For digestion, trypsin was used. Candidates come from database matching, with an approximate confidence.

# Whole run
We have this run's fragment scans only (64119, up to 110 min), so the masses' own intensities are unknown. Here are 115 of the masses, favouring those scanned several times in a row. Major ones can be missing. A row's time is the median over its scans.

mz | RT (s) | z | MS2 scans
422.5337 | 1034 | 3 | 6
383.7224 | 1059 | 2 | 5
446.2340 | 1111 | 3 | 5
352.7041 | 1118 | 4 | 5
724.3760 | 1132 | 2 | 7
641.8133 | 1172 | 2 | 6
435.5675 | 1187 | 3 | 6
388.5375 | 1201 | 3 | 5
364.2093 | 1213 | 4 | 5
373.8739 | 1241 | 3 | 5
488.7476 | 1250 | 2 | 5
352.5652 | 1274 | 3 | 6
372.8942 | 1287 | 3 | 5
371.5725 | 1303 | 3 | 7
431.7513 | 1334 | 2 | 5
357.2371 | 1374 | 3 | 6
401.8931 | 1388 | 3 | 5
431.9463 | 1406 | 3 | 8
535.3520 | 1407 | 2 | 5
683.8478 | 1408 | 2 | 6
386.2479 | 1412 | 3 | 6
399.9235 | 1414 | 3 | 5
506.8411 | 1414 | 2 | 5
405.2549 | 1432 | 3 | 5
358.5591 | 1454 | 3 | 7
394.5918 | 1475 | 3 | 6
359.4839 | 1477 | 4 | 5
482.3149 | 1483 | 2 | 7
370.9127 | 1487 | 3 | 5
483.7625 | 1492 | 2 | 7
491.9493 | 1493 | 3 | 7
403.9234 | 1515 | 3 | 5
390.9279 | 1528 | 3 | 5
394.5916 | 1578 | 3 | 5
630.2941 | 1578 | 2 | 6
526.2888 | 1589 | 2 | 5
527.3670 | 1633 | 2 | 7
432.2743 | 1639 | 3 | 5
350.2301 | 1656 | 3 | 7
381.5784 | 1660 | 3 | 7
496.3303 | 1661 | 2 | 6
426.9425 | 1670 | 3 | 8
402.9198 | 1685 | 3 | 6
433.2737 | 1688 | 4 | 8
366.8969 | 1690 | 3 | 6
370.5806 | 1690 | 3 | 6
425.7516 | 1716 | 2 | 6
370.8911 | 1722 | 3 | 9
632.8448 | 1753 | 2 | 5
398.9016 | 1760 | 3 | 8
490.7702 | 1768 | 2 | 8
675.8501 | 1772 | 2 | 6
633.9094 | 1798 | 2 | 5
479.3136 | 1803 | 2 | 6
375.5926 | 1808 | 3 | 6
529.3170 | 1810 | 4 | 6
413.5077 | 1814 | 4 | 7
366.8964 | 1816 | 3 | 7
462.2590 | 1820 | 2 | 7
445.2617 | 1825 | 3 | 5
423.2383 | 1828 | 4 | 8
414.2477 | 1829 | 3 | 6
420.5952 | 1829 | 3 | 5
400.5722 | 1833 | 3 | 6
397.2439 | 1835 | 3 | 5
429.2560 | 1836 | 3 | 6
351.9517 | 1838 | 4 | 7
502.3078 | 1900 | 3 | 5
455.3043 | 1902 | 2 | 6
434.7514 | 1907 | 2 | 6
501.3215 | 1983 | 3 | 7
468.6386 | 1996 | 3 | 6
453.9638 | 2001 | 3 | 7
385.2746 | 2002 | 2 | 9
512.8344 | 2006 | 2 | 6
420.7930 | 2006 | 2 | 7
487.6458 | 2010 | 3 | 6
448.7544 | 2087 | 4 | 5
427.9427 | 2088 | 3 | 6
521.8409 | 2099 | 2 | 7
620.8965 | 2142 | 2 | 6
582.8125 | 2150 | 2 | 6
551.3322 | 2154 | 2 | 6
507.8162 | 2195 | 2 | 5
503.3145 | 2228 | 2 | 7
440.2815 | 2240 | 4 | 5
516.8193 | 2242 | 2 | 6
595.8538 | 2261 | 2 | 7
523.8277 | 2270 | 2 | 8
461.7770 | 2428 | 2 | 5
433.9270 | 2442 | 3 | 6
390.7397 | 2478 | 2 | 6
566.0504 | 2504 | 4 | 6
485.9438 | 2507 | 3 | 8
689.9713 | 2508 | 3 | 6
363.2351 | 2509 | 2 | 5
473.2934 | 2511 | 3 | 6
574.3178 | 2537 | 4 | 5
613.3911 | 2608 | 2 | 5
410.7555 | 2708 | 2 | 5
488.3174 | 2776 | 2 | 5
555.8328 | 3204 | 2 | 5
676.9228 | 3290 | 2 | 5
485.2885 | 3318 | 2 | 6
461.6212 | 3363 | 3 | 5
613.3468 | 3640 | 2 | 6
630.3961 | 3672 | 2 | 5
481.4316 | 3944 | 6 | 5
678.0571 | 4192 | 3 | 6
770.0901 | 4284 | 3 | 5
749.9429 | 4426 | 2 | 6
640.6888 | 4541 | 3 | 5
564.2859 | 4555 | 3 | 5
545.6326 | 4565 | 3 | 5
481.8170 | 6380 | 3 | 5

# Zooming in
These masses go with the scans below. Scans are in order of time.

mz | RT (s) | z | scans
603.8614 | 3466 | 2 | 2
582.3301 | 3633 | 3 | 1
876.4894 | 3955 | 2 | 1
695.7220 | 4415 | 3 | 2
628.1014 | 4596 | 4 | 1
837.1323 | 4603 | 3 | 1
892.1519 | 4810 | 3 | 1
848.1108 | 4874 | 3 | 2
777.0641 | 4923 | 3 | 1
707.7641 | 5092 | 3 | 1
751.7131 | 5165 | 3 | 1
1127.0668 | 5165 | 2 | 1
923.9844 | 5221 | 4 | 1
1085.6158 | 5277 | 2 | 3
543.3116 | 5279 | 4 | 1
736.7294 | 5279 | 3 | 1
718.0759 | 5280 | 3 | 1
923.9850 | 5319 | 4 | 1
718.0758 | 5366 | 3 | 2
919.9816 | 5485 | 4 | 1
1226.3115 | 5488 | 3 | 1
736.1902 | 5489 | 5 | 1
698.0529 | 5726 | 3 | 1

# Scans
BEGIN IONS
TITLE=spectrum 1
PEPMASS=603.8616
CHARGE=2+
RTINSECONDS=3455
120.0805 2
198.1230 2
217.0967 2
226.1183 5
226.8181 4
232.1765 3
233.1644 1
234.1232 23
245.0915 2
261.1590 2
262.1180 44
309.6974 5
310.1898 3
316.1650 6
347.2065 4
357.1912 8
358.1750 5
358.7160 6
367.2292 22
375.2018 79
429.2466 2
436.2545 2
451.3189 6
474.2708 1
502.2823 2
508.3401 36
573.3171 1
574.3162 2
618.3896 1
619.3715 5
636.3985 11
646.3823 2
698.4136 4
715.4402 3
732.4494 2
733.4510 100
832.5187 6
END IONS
Peak identities: 451.3189 -> y(1), 508.3401 -> y(2), 636.3985 -> y(3), 733.4510 -> y(4), 367.2292 -> y(4)^2, 832.5187 -> y(5), 262.1180 -> b(2), 375.2018 -> b(3), 474.2708 -> b(4), 618.3896 -> y(3)-18, 619.3715 -> y(3)-17, 715.4402 -> y(4)-18, 358.7160 -> y(4)-17^2, 245.0915 -> b(2)-17, 357.1912 -> b(3)-18, 358.1750 -> b(3)-17, 234.1232 -> a(2), 347.2065 -> a(3), 198.1230 -> internal PQ-28, 226.1183 -> internal PQ, 233.1644 -> internal FL-28, 261.1590 -> internal FL, 120.0805 -> Imm-F
Top candidate: NFLVPQGK[TMTpro] [0.99]

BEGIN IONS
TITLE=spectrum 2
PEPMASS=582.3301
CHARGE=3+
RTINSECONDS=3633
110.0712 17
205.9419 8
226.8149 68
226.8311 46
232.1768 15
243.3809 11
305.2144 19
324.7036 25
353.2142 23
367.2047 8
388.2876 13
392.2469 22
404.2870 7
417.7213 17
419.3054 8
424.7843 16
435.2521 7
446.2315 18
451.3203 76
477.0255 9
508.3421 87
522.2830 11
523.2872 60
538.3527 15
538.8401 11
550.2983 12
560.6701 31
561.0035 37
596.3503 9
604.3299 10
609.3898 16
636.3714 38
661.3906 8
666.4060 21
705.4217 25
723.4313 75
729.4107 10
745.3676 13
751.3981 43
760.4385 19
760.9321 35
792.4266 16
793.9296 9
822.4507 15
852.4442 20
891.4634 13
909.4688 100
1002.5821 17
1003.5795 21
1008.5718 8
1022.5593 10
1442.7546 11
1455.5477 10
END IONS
Peak identities: 451.3203 -> y(1), 508.3421 -> y(2), 609.3898 -> y(3), 666.4060 -> y(4), 723.4313 -> y(5), 392.2469 -> b(1), 523.2872 -> b(2), 636.3714 -> b(3), 751.3981 -> b(4), 852.4442 -> b(5), 909.4688 -> b(6), 1022.5593 -> b(7), 324.7036 -> y(4)-18^2, 705.4217 -> y(5)-18, 353.2142 -> y(5)-18^2, 891.4634 -> b(6)-18, 305.2144 -> tag ion
Top candidate: [TMTpro]-SMIDTGIGGTGK[TMTpro] [0.99]

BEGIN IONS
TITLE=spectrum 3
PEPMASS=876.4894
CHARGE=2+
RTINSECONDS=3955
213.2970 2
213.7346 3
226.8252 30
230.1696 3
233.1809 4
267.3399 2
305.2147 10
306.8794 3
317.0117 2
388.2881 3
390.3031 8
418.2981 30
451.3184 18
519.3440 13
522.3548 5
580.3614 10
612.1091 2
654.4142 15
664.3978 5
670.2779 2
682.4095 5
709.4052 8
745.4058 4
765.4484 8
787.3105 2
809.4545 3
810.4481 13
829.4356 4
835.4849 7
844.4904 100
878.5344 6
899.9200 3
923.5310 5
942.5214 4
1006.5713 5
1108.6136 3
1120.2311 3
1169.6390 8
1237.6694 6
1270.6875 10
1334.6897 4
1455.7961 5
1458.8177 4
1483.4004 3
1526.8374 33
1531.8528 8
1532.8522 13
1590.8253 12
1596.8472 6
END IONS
Peak identities: 451.3184 -> y(1), 580.3614 -> y(2), 709.4052 -> y(3), 810.4481 -> y(4), 923.5310 -> y(5), 1334.6897 -> y(8), 418.2981 -> b(1), 519.3440 -> b(2), 682.4095 -> b(3), 829.4356 -> b(4), 942.5214 -> b(5), 1006.5713 -> y(6)-64, 1169.6390 -> y(7)-64, 1270.6875 -> y(8)-64, 664.3978 -> b(3)-18, 765.4484 -> b(4)-64, 1108.6136 -> b(7)-64, 390.3031 -> a(1), 654.4142 -> a(3), 844.4904 -> precursor-64^2, 305.2147 -> tag ion
Top candidate: [TMTpro]-LTYM[Oxidation]LTEEK[TMTpro] [0.65] / [TMTpro]-LTYM[Oxidation]ITEEK[TMTpro] [0.35]
The sequence fits with Ile and with Leu.

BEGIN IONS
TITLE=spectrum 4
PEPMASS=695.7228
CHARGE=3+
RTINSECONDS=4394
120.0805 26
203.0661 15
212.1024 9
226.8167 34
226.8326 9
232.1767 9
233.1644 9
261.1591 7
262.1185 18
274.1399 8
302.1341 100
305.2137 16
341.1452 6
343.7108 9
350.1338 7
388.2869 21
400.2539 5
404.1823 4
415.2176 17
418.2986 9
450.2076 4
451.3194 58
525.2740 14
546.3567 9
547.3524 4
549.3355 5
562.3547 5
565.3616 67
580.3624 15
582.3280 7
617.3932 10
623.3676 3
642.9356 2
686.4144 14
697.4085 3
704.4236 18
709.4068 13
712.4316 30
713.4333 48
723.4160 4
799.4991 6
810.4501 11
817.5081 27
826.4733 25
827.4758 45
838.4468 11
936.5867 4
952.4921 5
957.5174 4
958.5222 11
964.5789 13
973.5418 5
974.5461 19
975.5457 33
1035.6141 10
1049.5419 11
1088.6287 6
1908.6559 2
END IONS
Peak identities: 451.3194 -> y(1), 580.3624 -> y(2), 709.4068 -> y(3), 838.4468 -> y(4), 952.4921 -> y(5), 1049.5419 -> y(6), 525.2740 -> y(6)^2, 418.2986 -> b(1), 546.3567 -> b(2), 617.3932 -> b(3), 704.4236 -> b(4), 817.5081 -> b(5), 964.5789 -> b(6), 1035.6141 -> b(7), 562.3547 -> y(2)-18, 686.4144 -> b(4)-18, 799.4991 -> b(5)-18, 936.5867 -> a(6), 341.1452 -> internal PNE, 120.0805 -> Imm-F, 305.2137 -> tag ion
Top candidate: [TMTpro]-IQASLFAPNEEEK[TMTpro] isolated at M+1 [0.99]

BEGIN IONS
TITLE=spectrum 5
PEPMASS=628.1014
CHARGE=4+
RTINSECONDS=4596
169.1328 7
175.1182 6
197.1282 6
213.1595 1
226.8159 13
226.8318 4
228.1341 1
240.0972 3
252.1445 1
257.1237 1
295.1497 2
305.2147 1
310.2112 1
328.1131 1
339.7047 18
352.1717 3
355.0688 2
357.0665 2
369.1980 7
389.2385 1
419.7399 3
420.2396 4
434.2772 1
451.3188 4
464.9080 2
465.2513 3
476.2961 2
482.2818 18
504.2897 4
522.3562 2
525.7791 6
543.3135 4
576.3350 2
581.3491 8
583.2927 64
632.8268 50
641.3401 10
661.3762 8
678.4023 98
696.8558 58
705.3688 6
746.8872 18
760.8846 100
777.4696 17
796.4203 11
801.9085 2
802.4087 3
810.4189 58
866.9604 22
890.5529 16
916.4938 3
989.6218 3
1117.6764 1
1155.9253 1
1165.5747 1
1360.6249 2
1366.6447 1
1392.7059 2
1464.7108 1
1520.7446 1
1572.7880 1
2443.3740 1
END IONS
Peak identities: 175.1182 -> y(1), 369.1980 -> y(3), 482.2818 -> y(4), 581.3491 -> y(5), 678.4023 -> y(6), 339.7047 -> y(6)^2, 777.4696 -> y(7), 389.2385 -> y(7)^2, 890.5529 -> y(8), 989.6218 -> y(9), 1117.6764 -> y(10), 420.2396 -> b(1), 419.7399 -> b(4)^2, 525.7791 -> b(6)^2, 1165.5747 -> b(7), 583.2927 -> b(7)^2, 632.8268 -> b(8)^2, 1392.7059 -> b(9), 696.8558 -> b(9)^2, 760.8846 -> b(10)^2, 810.4189 -> b(11)^2, 866.9604 -> b(12)^2, 916.4938 -> b(13)^2, 295.1497 -> y(2)-17, 352.1717 -> y(3)-17, 465.2513 -> y(4)-17, 661.3762 -> y(6)-17, 801.9085 -> b(11)-17^2, 169.1328 -> internal VP-28, 197.1282 -> internal VP, 213.1595 -> internal VL, 228.1341 -> internal VQ, 257.1237 -> internal QQ, 310.2112 -> internal LVP, 328.1131 -> internal PDD, 504.2897 -> internal PVLGH, 305.2147 -> tag ion, 802.4087 -> b(11)-17^2+i
Top candidate: [TMTpro]-DYVRPDDVQQVLVPVLGHR [0.99]

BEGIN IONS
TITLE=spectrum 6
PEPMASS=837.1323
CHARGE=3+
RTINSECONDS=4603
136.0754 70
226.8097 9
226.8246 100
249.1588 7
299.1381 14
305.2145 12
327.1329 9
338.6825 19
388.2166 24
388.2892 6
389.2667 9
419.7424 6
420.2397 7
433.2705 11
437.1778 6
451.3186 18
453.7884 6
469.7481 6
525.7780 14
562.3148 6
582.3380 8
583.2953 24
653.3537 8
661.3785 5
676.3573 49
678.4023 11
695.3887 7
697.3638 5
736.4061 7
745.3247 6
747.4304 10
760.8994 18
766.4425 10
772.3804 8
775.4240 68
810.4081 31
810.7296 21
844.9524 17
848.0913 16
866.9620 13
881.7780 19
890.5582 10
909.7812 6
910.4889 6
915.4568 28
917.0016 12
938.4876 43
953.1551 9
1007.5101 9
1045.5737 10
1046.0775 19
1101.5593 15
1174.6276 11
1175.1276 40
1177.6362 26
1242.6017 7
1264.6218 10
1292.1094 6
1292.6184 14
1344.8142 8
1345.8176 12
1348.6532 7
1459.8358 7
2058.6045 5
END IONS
Same neutral mass as scan 5, in a different charge state and at about the same time. Shared peaks include that scan's b(1), b(4)^2, b(6)^2, b(10)^2, b(11)^2, b(12)^2, y(6) and y(8).
Peak identities: 678.4023 -> y(6), 890.5582 -> y(8), 1344.8142 -> y(12), 1459.8358 -> y(13), 1045.5737 -> y(18)^2, 420.2397 -> b(1), 583.2953 -> b(2), 419.7424 -> b(4)^2, 525.7780 -> b(6)^2, 760.8994 -> b(10)^2, 810.4081 -> b(11)^2, 866.9620 -> b(12)^2, 661.3785 -> y(6)-17, 136.0754 -> Imm-Y, 305.2145 -> tag ion, 1046.0775 -> y(18)^2+i, 1345.8176 -> y(12)+i
Top candidate: [TMTpro]-DYVRPDDVQQVLVPVLGHR [0.99]

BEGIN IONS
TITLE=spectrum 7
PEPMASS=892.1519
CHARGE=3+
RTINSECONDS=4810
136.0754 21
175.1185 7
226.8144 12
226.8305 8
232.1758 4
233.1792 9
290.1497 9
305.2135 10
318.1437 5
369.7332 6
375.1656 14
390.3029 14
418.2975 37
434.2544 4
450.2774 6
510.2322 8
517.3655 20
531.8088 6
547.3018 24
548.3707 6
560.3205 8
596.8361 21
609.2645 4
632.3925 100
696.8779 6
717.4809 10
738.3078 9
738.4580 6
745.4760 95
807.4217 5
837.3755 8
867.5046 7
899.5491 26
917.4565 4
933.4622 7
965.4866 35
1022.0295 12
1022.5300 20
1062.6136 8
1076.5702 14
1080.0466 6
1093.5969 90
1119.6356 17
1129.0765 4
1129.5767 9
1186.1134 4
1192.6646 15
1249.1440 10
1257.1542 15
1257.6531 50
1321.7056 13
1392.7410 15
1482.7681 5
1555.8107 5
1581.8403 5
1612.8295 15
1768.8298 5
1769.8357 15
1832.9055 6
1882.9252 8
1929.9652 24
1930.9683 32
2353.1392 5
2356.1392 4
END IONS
Peak identities: 175.1185 -> y(1), 738.4580 -> y(3), 369.7332 -> y(3)^2, 867.5046 -> y(4), 434.2544 -> y(4)^2, 1093.5969 -> y(6), 547.3018 -> y(6)^2, 1192.6646 -> y(7), 596.8361 -> y(7)^2, 1321.7056 -> y(8), 1392.7410 -> y(9), 696.8779 -> y(9)^2, 1555.8107 -> y(10), 1612.8295 -> y(11), 1832.9055 -> y(13), 1929.9652 -> y(14), 965.4866 -> y(14)^2, 1022.0295 -> y(15)^2, 1129.0765 -> y(17)^2, 418.2975 -> b(1), 517.3655 -> b(2), 632.3925 -> b(3), 745.4760 -> b(4), 899.5491 -> b(6), 1062.6136 -> b(7), 1119.6356 -> b(8), 1482.7681 -> b(11), 1581.8403 -> b(12), 1076.5702 -> y(6)-17, 390.3029 -> a(1), 717.4809 -> a(4), 318.1437 -> internal PGY, 375.1656 -> internal PGYG, 609.2645 -> internal PGYGYA, 136.0754 -> Imm-Y, 305.2135 -> tag ion, 1022.5300 -> y(15)^2+i, 1129.5767 -> y(17)^2+i, 1930.9683 -> y(14)+i
Top candidate: [TMTpro]-LVDLPGYGYAEVPEEMK[TMTpro]R [0.99]

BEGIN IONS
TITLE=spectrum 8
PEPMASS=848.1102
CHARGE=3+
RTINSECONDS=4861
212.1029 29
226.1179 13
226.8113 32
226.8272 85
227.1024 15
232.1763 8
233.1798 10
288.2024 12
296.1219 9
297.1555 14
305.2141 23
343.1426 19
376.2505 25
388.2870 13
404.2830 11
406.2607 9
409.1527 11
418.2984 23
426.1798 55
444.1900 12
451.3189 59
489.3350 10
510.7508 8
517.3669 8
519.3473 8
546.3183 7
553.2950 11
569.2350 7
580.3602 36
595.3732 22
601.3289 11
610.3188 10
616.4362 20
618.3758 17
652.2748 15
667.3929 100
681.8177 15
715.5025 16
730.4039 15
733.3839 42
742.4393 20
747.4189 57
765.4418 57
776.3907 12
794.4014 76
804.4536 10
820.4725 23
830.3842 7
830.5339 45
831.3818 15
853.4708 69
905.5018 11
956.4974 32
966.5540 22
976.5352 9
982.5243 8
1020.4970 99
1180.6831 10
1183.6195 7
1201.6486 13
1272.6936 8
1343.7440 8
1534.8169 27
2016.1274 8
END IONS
Peak identities: 451.3189 -> y(1), 580.3602 -> y(2), 667.3929 -> y(3), 853.4708 -> y(4), 966.5540 -> y(5), 1180.6831 -> y(7), 406.2607 -> b(1), 553.2950 -> b(2), 610.3188 -> b(3), 794.4014 -> b(5), 1020.4970 -> b(7), 546.3183 -> b(3)-64, 730.4039 -> b(5)-64, 776.3907 -> b(5)-18, 956.4974 -> b(7)-64, 343.1426 -> internal PNM, 444.1900 -> internal PNMT, 569.2350 -> internal PEPNM, 305.2141 -> tag ion
Top candidate: [TMTpro]-TM[Oxidation]GPSPEPNMTILWSEK[TMTpro] [0.99]

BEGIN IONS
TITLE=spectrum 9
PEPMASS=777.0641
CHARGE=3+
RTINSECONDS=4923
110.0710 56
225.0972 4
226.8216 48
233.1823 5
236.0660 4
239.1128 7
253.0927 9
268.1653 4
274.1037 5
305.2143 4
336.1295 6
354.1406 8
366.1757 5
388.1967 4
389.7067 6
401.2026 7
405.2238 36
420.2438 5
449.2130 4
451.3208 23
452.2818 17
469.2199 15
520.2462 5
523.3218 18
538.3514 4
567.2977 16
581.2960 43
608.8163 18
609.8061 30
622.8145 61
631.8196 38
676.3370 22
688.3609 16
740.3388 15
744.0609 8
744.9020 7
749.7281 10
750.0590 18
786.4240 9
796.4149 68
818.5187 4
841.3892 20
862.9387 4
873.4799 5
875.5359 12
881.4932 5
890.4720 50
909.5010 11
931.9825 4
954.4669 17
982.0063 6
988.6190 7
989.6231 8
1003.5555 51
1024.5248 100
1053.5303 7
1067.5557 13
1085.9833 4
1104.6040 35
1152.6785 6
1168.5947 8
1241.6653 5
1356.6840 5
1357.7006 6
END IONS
Peak identities: 469.2199 -> y(3), 740.3388 -> y(6), 841.3892 -> y(7), 954.4669 -> y(8), 1067.5557 -> y(9), 1168.5947 -> y(10), 452.2818 -> b(1), 523.3218 -> b(2), 796.4149 -> b(5), 909.5010 -> b(6), 1024.5248 -> b(7), 581.2960 -> b(8)^2, 631.8196 -> b(9)^2, 688.3609 -> b(10)^2, 744.9020 -> b(11)^2, 873.4799 -> b(14)^2, 405.2238 -> y(3)-64, 676.3370 -> y(6)-64, 890.4720 -> y(8)-64, 1003.5555 -> y(9)-64, 1104.6040 -> y(10)-64, 1241.6653 -> y(11)-64, 1356.6840 -> y(12)-64, 622.8145 -> b(9)-18^2, 1357.7006 -> b(10)-18, 786.4240 -> b(12)-18^2, 225.0972 -> internal DH-28, 239.1128 -> internal HT, 253.0927 -> internal DH, 274.1037 -> internal TGD, 336.1295 -> internal DHT-18, 354.1406 -> internal DHT, 366.1757 -> internal IDH, 110.0710 -> Imm-H, 305.2143 -> tag ion
Top candidate: [TMTpro]-FATGDIDHTLLTGVDFM[Oxidation]R [0.99]

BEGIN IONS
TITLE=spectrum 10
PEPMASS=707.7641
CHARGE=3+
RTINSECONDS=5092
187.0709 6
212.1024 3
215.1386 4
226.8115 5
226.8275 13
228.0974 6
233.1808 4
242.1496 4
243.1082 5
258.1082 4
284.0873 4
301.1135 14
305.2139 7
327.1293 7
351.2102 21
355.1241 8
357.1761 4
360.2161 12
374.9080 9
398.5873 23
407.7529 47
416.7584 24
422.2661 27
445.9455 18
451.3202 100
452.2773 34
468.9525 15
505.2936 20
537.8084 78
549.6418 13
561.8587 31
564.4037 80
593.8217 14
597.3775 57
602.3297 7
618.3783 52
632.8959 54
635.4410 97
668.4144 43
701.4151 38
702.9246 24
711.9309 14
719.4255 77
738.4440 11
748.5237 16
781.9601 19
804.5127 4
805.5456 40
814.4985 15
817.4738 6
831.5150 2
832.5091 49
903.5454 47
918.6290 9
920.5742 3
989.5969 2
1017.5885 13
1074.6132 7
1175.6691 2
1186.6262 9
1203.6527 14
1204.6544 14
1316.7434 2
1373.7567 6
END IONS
Peak identities: 451.3202 -> y(1), 564.4037 -> y(2), 635.4410 -> y(3), 748.5237 -> y(4), 805.5456 -> y(5), 918.6290 -> y(6), 505.2936 -> b(2), 618.3783 -> b(3), 719.4255 -> b(4), 832.5091 -> b(5), 903.5454 -> b(6), 1017.5885 -> b(7), 1074.6132 -> b(8), 1203.6527 -> b(9), 1316.7434 -> b(10), 1373.7567 -> b(11), 701.4151 -> b(4)-18, 814.4985 -> b(5)-18, 1186.6262 -> b(9)-17, 804.5127 -> a(5), 989.5969 -> a(7), 187.0709 -> internal GE, 215.1386 -> internal IT, 242.1496 -> internal GIA, 243.1082 -> internal ANG, 301.1135 -> internal NGE, 357.1761 -> internal GELG, 305.2139 -> tag ion, 1204.6544 -> b(9)+i
Top candidate: [TMTpro]-EAITLANGELGIALK[TMTpro] [0.99]

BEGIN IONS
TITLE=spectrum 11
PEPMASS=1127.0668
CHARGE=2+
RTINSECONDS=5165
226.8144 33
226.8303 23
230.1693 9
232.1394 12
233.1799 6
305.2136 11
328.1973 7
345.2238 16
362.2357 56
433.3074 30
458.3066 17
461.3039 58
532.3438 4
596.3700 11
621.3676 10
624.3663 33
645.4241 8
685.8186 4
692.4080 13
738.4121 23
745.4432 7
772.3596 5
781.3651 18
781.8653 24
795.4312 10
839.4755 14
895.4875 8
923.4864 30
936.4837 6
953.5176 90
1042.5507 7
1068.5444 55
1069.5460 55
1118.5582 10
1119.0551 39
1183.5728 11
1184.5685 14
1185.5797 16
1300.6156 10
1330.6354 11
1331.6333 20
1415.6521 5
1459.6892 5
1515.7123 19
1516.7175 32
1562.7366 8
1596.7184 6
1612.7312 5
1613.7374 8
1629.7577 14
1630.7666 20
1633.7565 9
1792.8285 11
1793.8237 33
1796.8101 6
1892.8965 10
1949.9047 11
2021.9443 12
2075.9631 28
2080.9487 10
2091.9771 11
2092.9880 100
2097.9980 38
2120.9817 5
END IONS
Peak identities: 232.1394 -> y(2), 345.2238 -> y(3), 458.3066 -> y(4), 621.3676 -> y(5), 692.4080 -> y(6), 839.4755 -> y(7), 953.5176 -> y(8), 1068.5444 -> y(9), 1183.5728 -> y(10), 1330.6354 -> y(11), 1515.7123 -> y(13), 1629.7577 -> y(14), 1792.8285 -> y(15), 362.2357 -> b(1), 461.3039 -> b(2), 624.3663 -> b(3), 738.4121 -> b(4), 795.4312 -> b(5), 923.4864 -> b(6), 1185.5797 -> b(8), 1300.6156 -> b(9), 328.1973 -> y(3)-17, 936.4837 -> y(8)-17, 1612.7312 -> y(14)-17, 433.3074 -> a(2), 596.3700 -> a(3), 895.4875 -> a(6), 1118.5582 -> precursor-17^2, 305.2136 -> tag ion, 1069.5460 -> y(9)+i, 1184.5685 -> y(10)+i, 1516.7175 -> y(13)+i, 1613.7374 -> y(14)-17+i, 1630.7666 -> y(14)+i
Top candidate: [TMTpro]-GVYNGQFDDNFAYLLGR [0.99]

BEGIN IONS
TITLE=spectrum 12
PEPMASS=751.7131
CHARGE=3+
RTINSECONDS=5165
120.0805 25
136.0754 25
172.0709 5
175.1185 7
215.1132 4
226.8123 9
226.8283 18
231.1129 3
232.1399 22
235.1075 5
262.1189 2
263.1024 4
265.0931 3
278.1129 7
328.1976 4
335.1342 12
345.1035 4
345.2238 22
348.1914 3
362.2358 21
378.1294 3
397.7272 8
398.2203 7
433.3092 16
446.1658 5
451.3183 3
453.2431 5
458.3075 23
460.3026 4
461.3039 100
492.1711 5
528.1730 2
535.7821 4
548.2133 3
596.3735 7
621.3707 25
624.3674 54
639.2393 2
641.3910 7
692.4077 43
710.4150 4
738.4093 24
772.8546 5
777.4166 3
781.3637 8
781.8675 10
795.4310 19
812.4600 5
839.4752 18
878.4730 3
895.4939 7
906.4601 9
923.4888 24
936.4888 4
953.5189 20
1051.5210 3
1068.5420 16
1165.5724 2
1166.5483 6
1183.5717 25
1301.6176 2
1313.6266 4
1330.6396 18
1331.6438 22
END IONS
Same neutral mass as scan 11, at another charge and at about the same time. The peaks in common include scan 11's y(4), y(5), y(6), y(7), y(8), y(9), y(10) and y(11).
Peak identities: 175.1185 -> y(1), 232.1399 -> y(2), 345.2238 -> y(3), 458.3075 -> y(4), 621.3707 -> y(5), 692.4077 -> y(6), 839.4752 -> y(7), 953.5189 -> y(8), 1068.5420 -> y(9), 1183.5717 -> y(10), 1330.6396 -> y(11), 362.2358 -> b(1), 461.3039 -> b(2), 624.3674 -> b(3), 738.4093 -> b(4), 795.4310 -> b(5), 923.4888 -> b(6), 215.1132 -> y(2)-17, 328.1976 -> y(3)-17, 936.4888 -> y(8)-17, 1051.5210 -> y(9)-17, 1166.5483 -> y(10)-17, 777.4166 -> b(5)-18, 906.4601 -> b(6)-17, 433.3092 -> a(2), 596.3735 -> a(3), 710.4150 -> a(4), 895.4939 -> a(6), 172.0709 -> internal NG, 235.1075 -> internal AY, 262.1189 -> internal NF, 263.1024 -> internal FD, 278.1129 -> internal YN, 335.1342 -> internal YNG, 345.1035 -> internal DDN, 348.1914 -> internal AYL, 378.1294 -> internal FDD, 492.1711 -> internal FDDN, 120.0805 -> Imm-F, 136.0754 -> Imm-Y, 1331.6438 -> y(11)+i
Top candidate: [TMTpro]-GVYNGQFDDNFAYLLGR [0.99]

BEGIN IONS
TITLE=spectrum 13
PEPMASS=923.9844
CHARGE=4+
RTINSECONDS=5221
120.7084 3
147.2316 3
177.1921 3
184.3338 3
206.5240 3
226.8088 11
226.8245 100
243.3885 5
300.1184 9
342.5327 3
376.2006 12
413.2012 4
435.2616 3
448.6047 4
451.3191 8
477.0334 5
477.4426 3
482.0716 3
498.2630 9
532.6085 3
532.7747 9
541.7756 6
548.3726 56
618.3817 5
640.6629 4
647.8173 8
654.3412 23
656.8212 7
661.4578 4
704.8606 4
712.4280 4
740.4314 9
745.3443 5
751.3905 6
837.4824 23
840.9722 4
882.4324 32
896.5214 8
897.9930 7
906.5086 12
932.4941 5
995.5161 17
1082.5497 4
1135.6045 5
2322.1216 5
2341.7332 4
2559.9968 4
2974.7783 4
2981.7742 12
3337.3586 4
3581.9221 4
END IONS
Peak identities: 451.3191 -> y(1), 548.3726 -> y(2), 661.4578 -> y(3), 740.4314 -> y(11)^2, 654.3412 -> b(3), 751.3905 -> b(4), 882.4324 -> b(5), 995.5161 -> b(6), 1082.5497 -> b(7)
Top candidate: [TMTpro]-SFDPMISETLVEVM[Oxidation]NAEGPQLHTNAIPK[TMTpro] [0.90]

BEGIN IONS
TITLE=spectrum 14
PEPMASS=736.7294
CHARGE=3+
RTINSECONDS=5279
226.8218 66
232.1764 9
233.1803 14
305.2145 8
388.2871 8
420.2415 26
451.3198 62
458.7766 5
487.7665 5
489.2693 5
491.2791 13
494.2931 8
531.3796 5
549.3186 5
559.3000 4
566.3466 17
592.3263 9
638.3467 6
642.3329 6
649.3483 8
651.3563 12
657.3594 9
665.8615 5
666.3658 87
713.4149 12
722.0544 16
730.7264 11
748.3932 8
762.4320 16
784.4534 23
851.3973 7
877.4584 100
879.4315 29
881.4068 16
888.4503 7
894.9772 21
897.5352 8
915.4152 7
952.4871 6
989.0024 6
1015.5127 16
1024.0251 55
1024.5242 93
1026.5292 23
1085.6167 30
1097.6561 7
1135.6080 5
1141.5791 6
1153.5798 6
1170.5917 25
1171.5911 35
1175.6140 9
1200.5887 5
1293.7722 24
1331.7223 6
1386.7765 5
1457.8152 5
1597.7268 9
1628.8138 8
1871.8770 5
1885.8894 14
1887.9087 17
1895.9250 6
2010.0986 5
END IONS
Peak identities: none
Top candidate: unassigned

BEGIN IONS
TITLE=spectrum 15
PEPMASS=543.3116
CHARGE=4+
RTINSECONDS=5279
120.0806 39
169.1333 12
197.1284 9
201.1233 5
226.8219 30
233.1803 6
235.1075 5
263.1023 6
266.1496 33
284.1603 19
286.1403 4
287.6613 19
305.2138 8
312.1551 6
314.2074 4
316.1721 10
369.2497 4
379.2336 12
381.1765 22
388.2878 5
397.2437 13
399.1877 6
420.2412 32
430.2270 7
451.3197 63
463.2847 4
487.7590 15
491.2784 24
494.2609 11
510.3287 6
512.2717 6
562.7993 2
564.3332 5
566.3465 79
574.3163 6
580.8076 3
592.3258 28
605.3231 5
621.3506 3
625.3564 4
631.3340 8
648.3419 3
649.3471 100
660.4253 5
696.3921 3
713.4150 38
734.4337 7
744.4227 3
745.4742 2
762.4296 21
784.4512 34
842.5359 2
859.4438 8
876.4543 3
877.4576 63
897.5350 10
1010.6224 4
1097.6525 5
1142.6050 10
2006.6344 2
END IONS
Peak identities: 451.3197 -> y(1), 566.3465 -> y(2), 713.4150 -> y(3), 784.4512 -> y(4), 897.5350 -> y(5), 1010.6224 -> y(6), 1097.6525 -> y(7), 420.2412 -> b(1), 491.2784 -> b(2), 592.3258 -> b(3), 649.3471 -> b(4), 762.4296 -> b(5), 877.4576 -> b(6), 696.3921 -> y(3)-17, 574.3163 -> b(3)-18, 631.3340 -> b(4)-18, 744.4227 -> b(5)-18, 859.4438 -> b(6)-18, 1142.6050 -> b(9)-18, 463.2847 -> a(2), 564.3332 -> a(3), 621.3506 -> a(4), 734.4337 -> a(5), 169.1333 -> internal PV-28, 197.1284 -> internal PV, 201.1233 -> internal SL, 235.1075 -> internal FD-28, 263.1023 -> internal FD, 266.1496 -> internal PVS-18, 284.1603 -> internal PVS, 286.1403 -> internal GID, 312.1551 -> internal DPV, 314.2074 -> internal SLI, 397.2437 -> internal PVSL, 399.1877 -> internal DPVS, 510.3287 -> internal PVSLI, 120.0806 -> Imm-F, 305.2138 -> tag ion
Top candidate: [TMTpro]-DATGIDPVSLIAFDK[TMTpro] [0.99]

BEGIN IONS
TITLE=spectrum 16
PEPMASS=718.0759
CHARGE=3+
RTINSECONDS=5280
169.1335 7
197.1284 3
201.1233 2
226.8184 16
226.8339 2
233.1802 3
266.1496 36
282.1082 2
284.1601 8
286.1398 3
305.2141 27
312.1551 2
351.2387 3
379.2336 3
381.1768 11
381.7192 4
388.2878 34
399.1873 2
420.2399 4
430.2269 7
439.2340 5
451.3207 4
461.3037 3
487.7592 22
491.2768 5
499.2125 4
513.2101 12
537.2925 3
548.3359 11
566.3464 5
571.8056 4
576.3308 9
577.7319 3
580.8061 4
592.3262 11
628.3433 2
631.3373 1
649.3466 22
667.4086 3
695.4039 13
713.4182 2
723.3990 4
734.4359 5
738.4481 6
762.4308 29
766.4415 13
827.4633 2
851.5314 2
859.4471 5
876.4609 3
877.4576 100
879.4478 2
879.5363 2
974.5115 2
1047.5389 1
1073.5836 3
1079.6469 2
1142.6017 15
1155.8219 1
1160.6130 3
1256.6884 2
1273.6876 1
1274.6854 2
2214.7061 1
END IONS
Peak identities: none
Top candidate: none found

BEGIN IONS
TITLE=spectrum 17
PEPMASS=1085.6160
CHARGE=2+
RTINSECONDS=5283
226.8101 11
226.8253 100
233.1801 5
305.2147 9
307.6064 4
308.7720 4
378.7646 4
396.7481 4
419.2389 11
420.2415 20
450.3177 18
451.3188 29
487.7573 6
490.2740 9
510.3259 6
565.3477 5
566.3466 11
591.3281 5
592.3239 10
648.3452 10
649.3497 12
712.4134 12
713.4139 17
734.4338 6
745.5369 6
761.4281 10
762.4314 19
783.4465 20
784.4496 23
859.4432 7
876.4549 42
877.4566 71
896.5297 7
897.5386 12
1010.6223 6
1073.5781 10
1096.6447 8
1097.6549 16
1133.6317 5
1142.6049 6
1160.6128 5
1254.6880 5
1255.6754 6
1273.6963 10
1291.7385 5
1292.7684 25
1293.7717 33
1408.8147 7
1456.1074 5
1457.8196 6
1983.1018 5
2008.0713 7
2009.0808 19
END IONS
Same neutral mass as scan 15, at another charge and at about the same time. Shared peaks include that scan's b(6), y(1), y(2), y(3), y(4), y(5), y(6) and y(7).
Peak identities: 451.3188 -> y(1), 566.3466 -> y(2), 713.4139 -> y(3), 784.4496 -> y(4), 897.5386 -> y(5), 1010.6223 -> y(6), 1097.6549 -> y(7), 1293.7717 -> y(9), 1408.8147 -> y(10), 420.2415 -> b(1), 592.3239 -> b(3), 649.3497 -> b(4), 762.4314 -> b(5), 877.4566 -> b(6), 1073.5781 -> b(8), 1160.6128 -> b(9), 1273.6963 -> b(10), 1457.8196 -> b(12), 859.4432 -> b(6)-18, 1142.6049 -> b(9)-18, 1255.6754 -> b(10)-18, 734.4338 -> a(5), 510.3259 -> internal PVSLI, 305.2147 -> tag ion
Top candidate: [TMTpro]-DATGIDPVSLIAFDK[TMTpro] [0.99]

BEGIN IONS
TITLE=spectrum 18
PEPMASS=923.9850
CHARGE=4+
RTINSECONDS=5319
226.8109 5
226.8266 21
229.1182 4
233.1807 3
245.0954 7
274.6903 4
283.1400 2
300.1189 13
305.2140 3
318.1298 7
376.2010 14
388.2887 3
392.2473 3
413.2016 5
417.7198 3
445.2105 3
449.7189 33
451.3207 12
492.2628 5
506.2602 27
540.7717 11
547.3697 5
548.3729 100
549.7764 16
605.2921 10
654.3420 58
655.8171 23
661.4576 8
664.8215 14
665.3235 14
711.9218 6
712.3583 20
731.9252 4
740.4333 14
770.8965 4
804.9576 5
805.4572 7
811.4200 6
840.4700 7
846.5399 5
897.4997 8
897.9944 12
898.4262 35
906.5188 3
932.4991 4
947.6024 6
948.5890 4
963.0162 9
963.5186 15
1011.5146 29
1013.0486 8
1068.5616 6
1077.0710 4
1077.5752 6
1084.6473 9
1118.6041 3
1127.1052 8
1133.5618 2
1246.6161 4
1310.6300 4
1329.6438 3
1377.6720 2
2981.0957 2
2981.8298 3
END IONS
The same precursor as scan 13, but 2 min later. A modification may sit on another residue here, which would move the fragments between the two sites. Recurring here: that scan's b(3), y(1), y(2), y(3) and y(11)^2.
Peak identities: 451.3207 -> y(1), 548.3729 -> y(2), 274.6903 -> y(2)^2, 661.4576 -> y(3), 846.5399 -> y(5), 1084.6473 -> y(7), 711.9218 -> y(10)^2, 740.4333 -> y(11)^2, 804.9576 -> y(12)^2, 840.4700 -> y(13)^2, 897.4997 -> y(14)^2, 963.0162 -> y(15)^2, 1077.0710 -> y(17)^2, 932.4991 -> y(23)^3, 392.2473 -> b(1), 654.3420 -> b(3), 898.4262 -> b(5), 1011.5146 -> b(6), 731.9252 -> y(11)-17^2, 1068.5616 -> y(17)-17^2, 1310.6300 -> b(9)-18, 229.1182 -> internal VE, 245.0954 -> internal PM[Oxidation], 283.1400 -> internal GPQ, 300.1189 -> internal SET-18, 318.1298 -> internal SET, 445.2105 -> internal PM[Oxidation]IS, 305.2140 -> tag ion, 805.4572 -> y(12)^2+i, 897.9944 -> y(14)^2+i, 963.5186 -> y(15)^2+i, 1077.5752 -> y(17)^2+i
Top candidate: [TMTpro]-SFDPM[Oxidation]ISETLVEVMNAEGPQLHTNAIPK[TMTpro] [0.99]

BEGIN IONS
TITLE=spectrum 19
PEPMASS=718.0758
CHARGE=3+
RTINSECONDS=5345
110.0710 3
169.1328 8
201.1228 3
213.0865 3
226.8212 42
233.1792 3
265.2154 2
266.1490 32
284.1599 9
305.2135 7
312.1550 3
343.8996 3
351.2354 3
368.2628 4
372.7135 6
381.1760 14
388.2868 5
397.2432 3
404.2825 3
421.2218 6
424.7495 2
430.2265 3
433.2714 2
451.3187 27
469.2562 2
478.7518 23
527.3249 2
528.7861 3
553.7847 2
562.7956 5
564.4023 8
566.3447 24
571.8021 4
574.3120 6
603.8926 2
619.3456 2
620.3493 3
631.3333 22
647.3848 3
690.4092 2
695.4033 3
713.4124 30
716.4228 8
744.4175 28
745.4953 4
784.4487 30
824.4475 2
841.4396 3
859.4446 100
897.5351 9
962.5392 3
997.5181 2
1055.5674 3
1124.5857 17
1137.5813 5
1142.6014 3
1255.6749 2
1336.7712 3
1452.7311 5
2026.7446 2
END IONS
Peak identities: 451.3187 -> y(1), 566.3447 -> y(2), 713.4124 -> y(3), 784.4487 -> y(4), 897.5351 -> y(5), 647.3848 -> y(9)^2, 574.3120 -> b(3), 631.3333 -> b(4), 744.4175 -> b(5), 859.4446 -> b(6), 1055.5674 -> b(8), 1142.6014 -> b(9), 1255.6749 -> b(10), 695.4033 -> y(3)-18, 841.4396 -> b(6)-18, 1124.5857 -> b(9)-18, 716.4228 -> a(5), 201.1228 -> internal SL, 213.0865 -> internal DP, 266.1490 -> internal PVS-18, 284.1599 -> internal PVS, 312.1550 -> internal DPV, 397.2432 -> internal PVSL, 305.2135 -> tag ion
Top candidate: [TMTpro]-D[Dehydrated]ATGIDPVSLIAFDK[TMTpro] [0.50] / [TMTpro]-DAT[Dehydrated]GIDPVSLIAFDK[TMTpro] [0.40]
Too few site-determining ions to place the modification firmly.

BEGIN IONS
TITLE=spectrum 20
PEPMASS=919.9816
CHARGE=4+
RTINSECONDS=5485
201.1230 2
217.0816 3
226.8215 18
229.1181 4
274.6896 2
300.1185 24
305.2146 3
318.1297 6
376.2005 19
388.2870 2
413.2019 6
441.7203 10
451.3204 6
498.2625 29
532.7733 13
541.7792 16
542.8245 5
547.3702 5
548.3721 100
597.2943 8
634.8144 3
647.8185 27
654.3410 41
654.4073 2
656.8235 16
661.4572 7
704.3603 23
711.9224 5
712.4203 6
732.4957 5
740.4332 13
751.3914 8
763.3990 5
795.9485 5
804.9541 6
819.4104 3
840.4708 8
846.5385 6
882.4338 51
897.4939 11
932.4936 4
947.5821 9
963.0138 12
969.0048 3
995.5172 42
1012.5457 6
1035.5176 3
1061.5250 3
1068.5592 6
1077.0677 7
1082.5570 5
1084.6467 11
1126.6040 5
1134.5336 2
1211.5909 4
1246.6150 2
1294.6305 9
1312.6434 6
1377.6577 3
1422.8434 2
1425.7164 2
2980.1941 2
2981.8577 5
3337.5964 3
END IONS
Compared with scan 13, the neutral mass is about 16.01 Da lighter. Recurring here: that scan's b(4), b(5), b(6), b(7), y(1), y(2), y(3) and y(11)^2.
Peak identities: 451.3204 -> y(1), 548.3721 -> y(2), 274.6896 -> y(2)^2, 661.4572 -> y(3), 732.4957 -> y(4), 846.5385 -> y(5), 947.5821 -> y(6), 1084.6467 -> y(7), 542.8245 -> y(7)^2, 1422.8434 -> y(10), 711.9224 -> y(10)^2, 740.4332 -> y(11)^2, 804.9541 -> y(12)^2, 840.4708 -> y(13)^2, 897.4939 -> y(14)^2, 963.0138 -> y(15)^2, 1012.5457 -> y(16)^2, 1077.0677 -> y(17)^2, 1126.6040 -> y(18)^2, 932.4936 -> y(23)^3, 654.3410 -> b(3), 751.3914 -> b(4), 882.4338 -> b(5), 995.5172 -> b(6), 1082.5570 -> b(7), 1211.5909 -> b(8), 1312.6434 -> b(9), 1425.7164 -> b(10), 795.9485 -> y(12)-18^2, 1068.5592 -> y(17)-17^2, 1294.6305 -> b(9)-18, 201.1230 -> internal IS, 217.0816 -> internal SE, 229.1181 -> internal VE, 300.1185 -> internal SET-18, 318.1297 -> internal SET, 305.2146 -> tag ion, 712.4203 -> y(10)^2+i
Top candidate: [TMTpro]-SFDPMISETLVEVMNAEGPQLHTNAIPK[TMTpro] [0.99]

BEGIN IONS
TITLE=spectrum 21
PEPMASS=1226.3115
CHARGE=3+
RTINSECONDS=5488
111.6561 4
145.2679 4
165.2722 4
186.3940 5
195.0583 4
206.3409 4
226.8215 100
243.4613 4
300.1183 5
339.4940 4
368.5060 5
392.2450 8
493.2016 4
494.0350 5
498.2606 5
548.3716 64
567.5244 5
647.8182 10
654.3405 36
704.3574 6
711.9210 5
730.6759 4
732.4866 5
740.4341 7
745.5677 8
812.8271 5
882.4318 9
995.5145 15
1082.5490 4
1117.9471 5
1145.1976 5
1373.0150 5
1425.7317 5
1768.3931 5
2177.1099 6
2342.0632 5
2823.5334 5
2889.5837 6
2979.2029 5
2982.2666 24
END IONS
Same neutral mass as scan 20, at another charge and at about the same time. The peaks in common include that scan's b(5), b(6), b(7), b(10), y(2), y(4), y(10)^2 and y(11)^2.
Peak identities: 548.3716 -> y(2), 732.4866 -> y(4), 711.9210 -> y(10)^2, 740.4341 -> y(11)^2, 392.2450 -> b(1), 654.3405 -> b(3), 882.4318 -> b(5), 995.5145 -> b(6), 1082.5490 -> b(7), 1425.7317 -> b(10)
Top candidate: [TMTpro]-SFDPMISETLVEVMNAEGPQLHTNAIPK[TMTpro] [0.90]

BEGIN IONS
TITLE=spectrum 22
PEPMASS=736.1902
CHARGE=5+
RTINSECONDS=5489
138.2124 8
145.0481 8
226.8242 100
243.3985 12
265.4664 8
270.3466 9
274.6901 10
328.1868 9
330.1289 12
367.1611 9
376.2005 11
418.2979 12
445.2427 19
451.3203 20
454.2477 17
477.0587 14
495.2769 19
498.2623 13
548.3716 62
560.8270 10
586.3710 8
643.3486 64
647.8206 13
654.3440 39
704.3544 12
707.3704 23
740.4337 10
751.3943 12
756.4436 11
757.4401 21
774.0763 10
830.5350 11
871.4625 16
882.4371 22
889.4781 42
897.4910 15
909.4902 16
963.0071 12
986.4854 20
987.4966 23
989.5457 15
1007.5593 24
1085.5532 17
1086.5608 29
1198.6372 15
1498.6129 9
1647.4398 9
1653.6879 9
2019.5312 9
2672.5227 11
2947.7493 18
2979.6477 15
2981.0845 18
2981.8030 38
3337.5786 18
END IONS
Same neutral mass as scan 21, in a different charge state and at about the same time. The peaks in common include that scan's b(3), b(5), y(2) and y(11)^2.
Peak identities: 451.3203 -> y(1), 548.3716 -> y(2), 274.6901 -> y(2)^2, 740.4337 -> y(11)^2, 897.4910 -> y(14)^2, 963.0071 -> y(15)^2, 654.3440 -> b(3), 751.3943 -> b(4), 882.4371 -> b(5)
Top candidate: [TMTpro]-SFDPMISETLVEVMNAEGPQLHTNAIPK[TMTpro] [0.90]
Apparently also in the isolation window: [TMTpro]-LC[Carbamidomethyl]ELSVIVDDLPGNLSR [z=3] - 643.3486 -> y(6), 707.3704 -> b(3), 871.4625 -> y(8), 986.4854 -> y(9), 1085.5532 -> y(10), 1198.6372 -> y(11)

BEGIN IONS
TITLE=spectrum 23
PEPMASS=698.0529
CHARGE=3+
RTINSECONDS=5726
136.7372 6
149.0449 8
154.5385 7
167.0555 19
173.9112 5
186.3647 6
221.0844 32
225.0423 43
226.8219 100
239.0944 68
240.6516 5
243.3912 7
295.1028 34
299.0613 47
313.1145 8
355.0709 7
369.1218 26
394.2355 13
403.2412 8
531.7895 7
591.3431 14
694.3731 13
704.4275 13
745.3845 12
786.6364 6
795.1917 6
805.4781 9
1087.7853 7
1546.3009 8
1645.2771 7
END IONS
Peak identities: 591.3431 -> b(3), 704.4275 -> b(4), 805.4781 -> b(5)
Top candidate: [TMTpro]-QASITQELTEIVSGAAAV [0.60]

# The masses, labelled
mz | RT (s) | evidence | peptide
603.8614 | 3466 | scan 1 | NFLVPQGK[TMTpro]
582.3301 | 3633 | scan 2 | [TMTpro]-SMIDTGIGGTGK[TMTpro]
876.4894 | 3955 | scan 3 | [TMTpro]-LTYM[Oxidation]LTEEK[TMTpro] (I or L uncertain)
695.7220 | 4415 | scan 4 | [TMTpro]-IQASLFAPNEEEK[TMTpro] isolated at M+1
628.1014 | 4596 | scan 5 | [TMTpro]-DYVRPDDVQQVLVPVLGHR
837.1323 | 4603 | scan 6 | [TMTpro]-DYVRPDDVQQVLVPVLGHR
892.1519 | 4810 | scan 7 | [TMTpro]-LVDLPGYGYAEVPEEMK[TMTpro]R
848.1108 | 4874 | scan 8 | [TMTpro]-TM[Oxidation]GPSPEPNMTILWSEK[TMTpro]
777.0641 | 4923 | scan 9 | [TMTpro]-FATGDIDHTLLTGVDFM[Oxidation]R
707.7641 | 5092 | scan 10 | [TMTpro]-EAITLANGELGIALK[TMTpro]
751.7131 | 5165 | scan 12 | [TMTpro]-GVYNGQFDDNFAYLLGR
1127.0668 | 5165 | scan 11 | [TMTpro]-GVYNGQFDDNFAYLLGR
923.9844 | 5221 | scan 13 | [TMTpro]-SFDPMISETLVEVM[Oxidation]NAEGPQLHTNAIPK[TMTpro]
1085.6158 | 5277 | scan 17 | [TMTpro]-DATGIDPVSLIAFDK[TMTpro]
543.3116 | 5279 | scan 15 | [TMTpro]-DATGIDPVSLIAFDK[TMTpro]
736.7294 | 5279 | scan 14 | no label
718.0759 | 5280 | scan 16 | no label
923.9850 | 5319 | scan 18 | [TMTpro]-SFDPM[Oxidation]ISETLVEVMNAEGPQLHTNAIPK[TMTpro]
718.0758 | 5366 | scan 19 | [TMTpro]-D[Dehydrated]ATGIDPVSLIAFDK[TMTpro] (site uncertain)
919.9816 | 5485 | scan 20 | [TMTpro]-SFDPMISETLVEVMNAEGPQLHTNAIPK[TMTpro]
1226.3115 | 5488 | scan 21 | [TMTpro]-SFDPMISETLVEVMNAEGPQLHTNAIPK[TMTpro]
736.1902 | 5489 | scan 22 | [TMTpro]-SFDPMISETLVEVMNAEGPQLHTNAIPK[TMTpro]
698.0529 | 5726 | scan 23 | [TMTpro]-QASITQELTEIVSGAAAV (uncertain)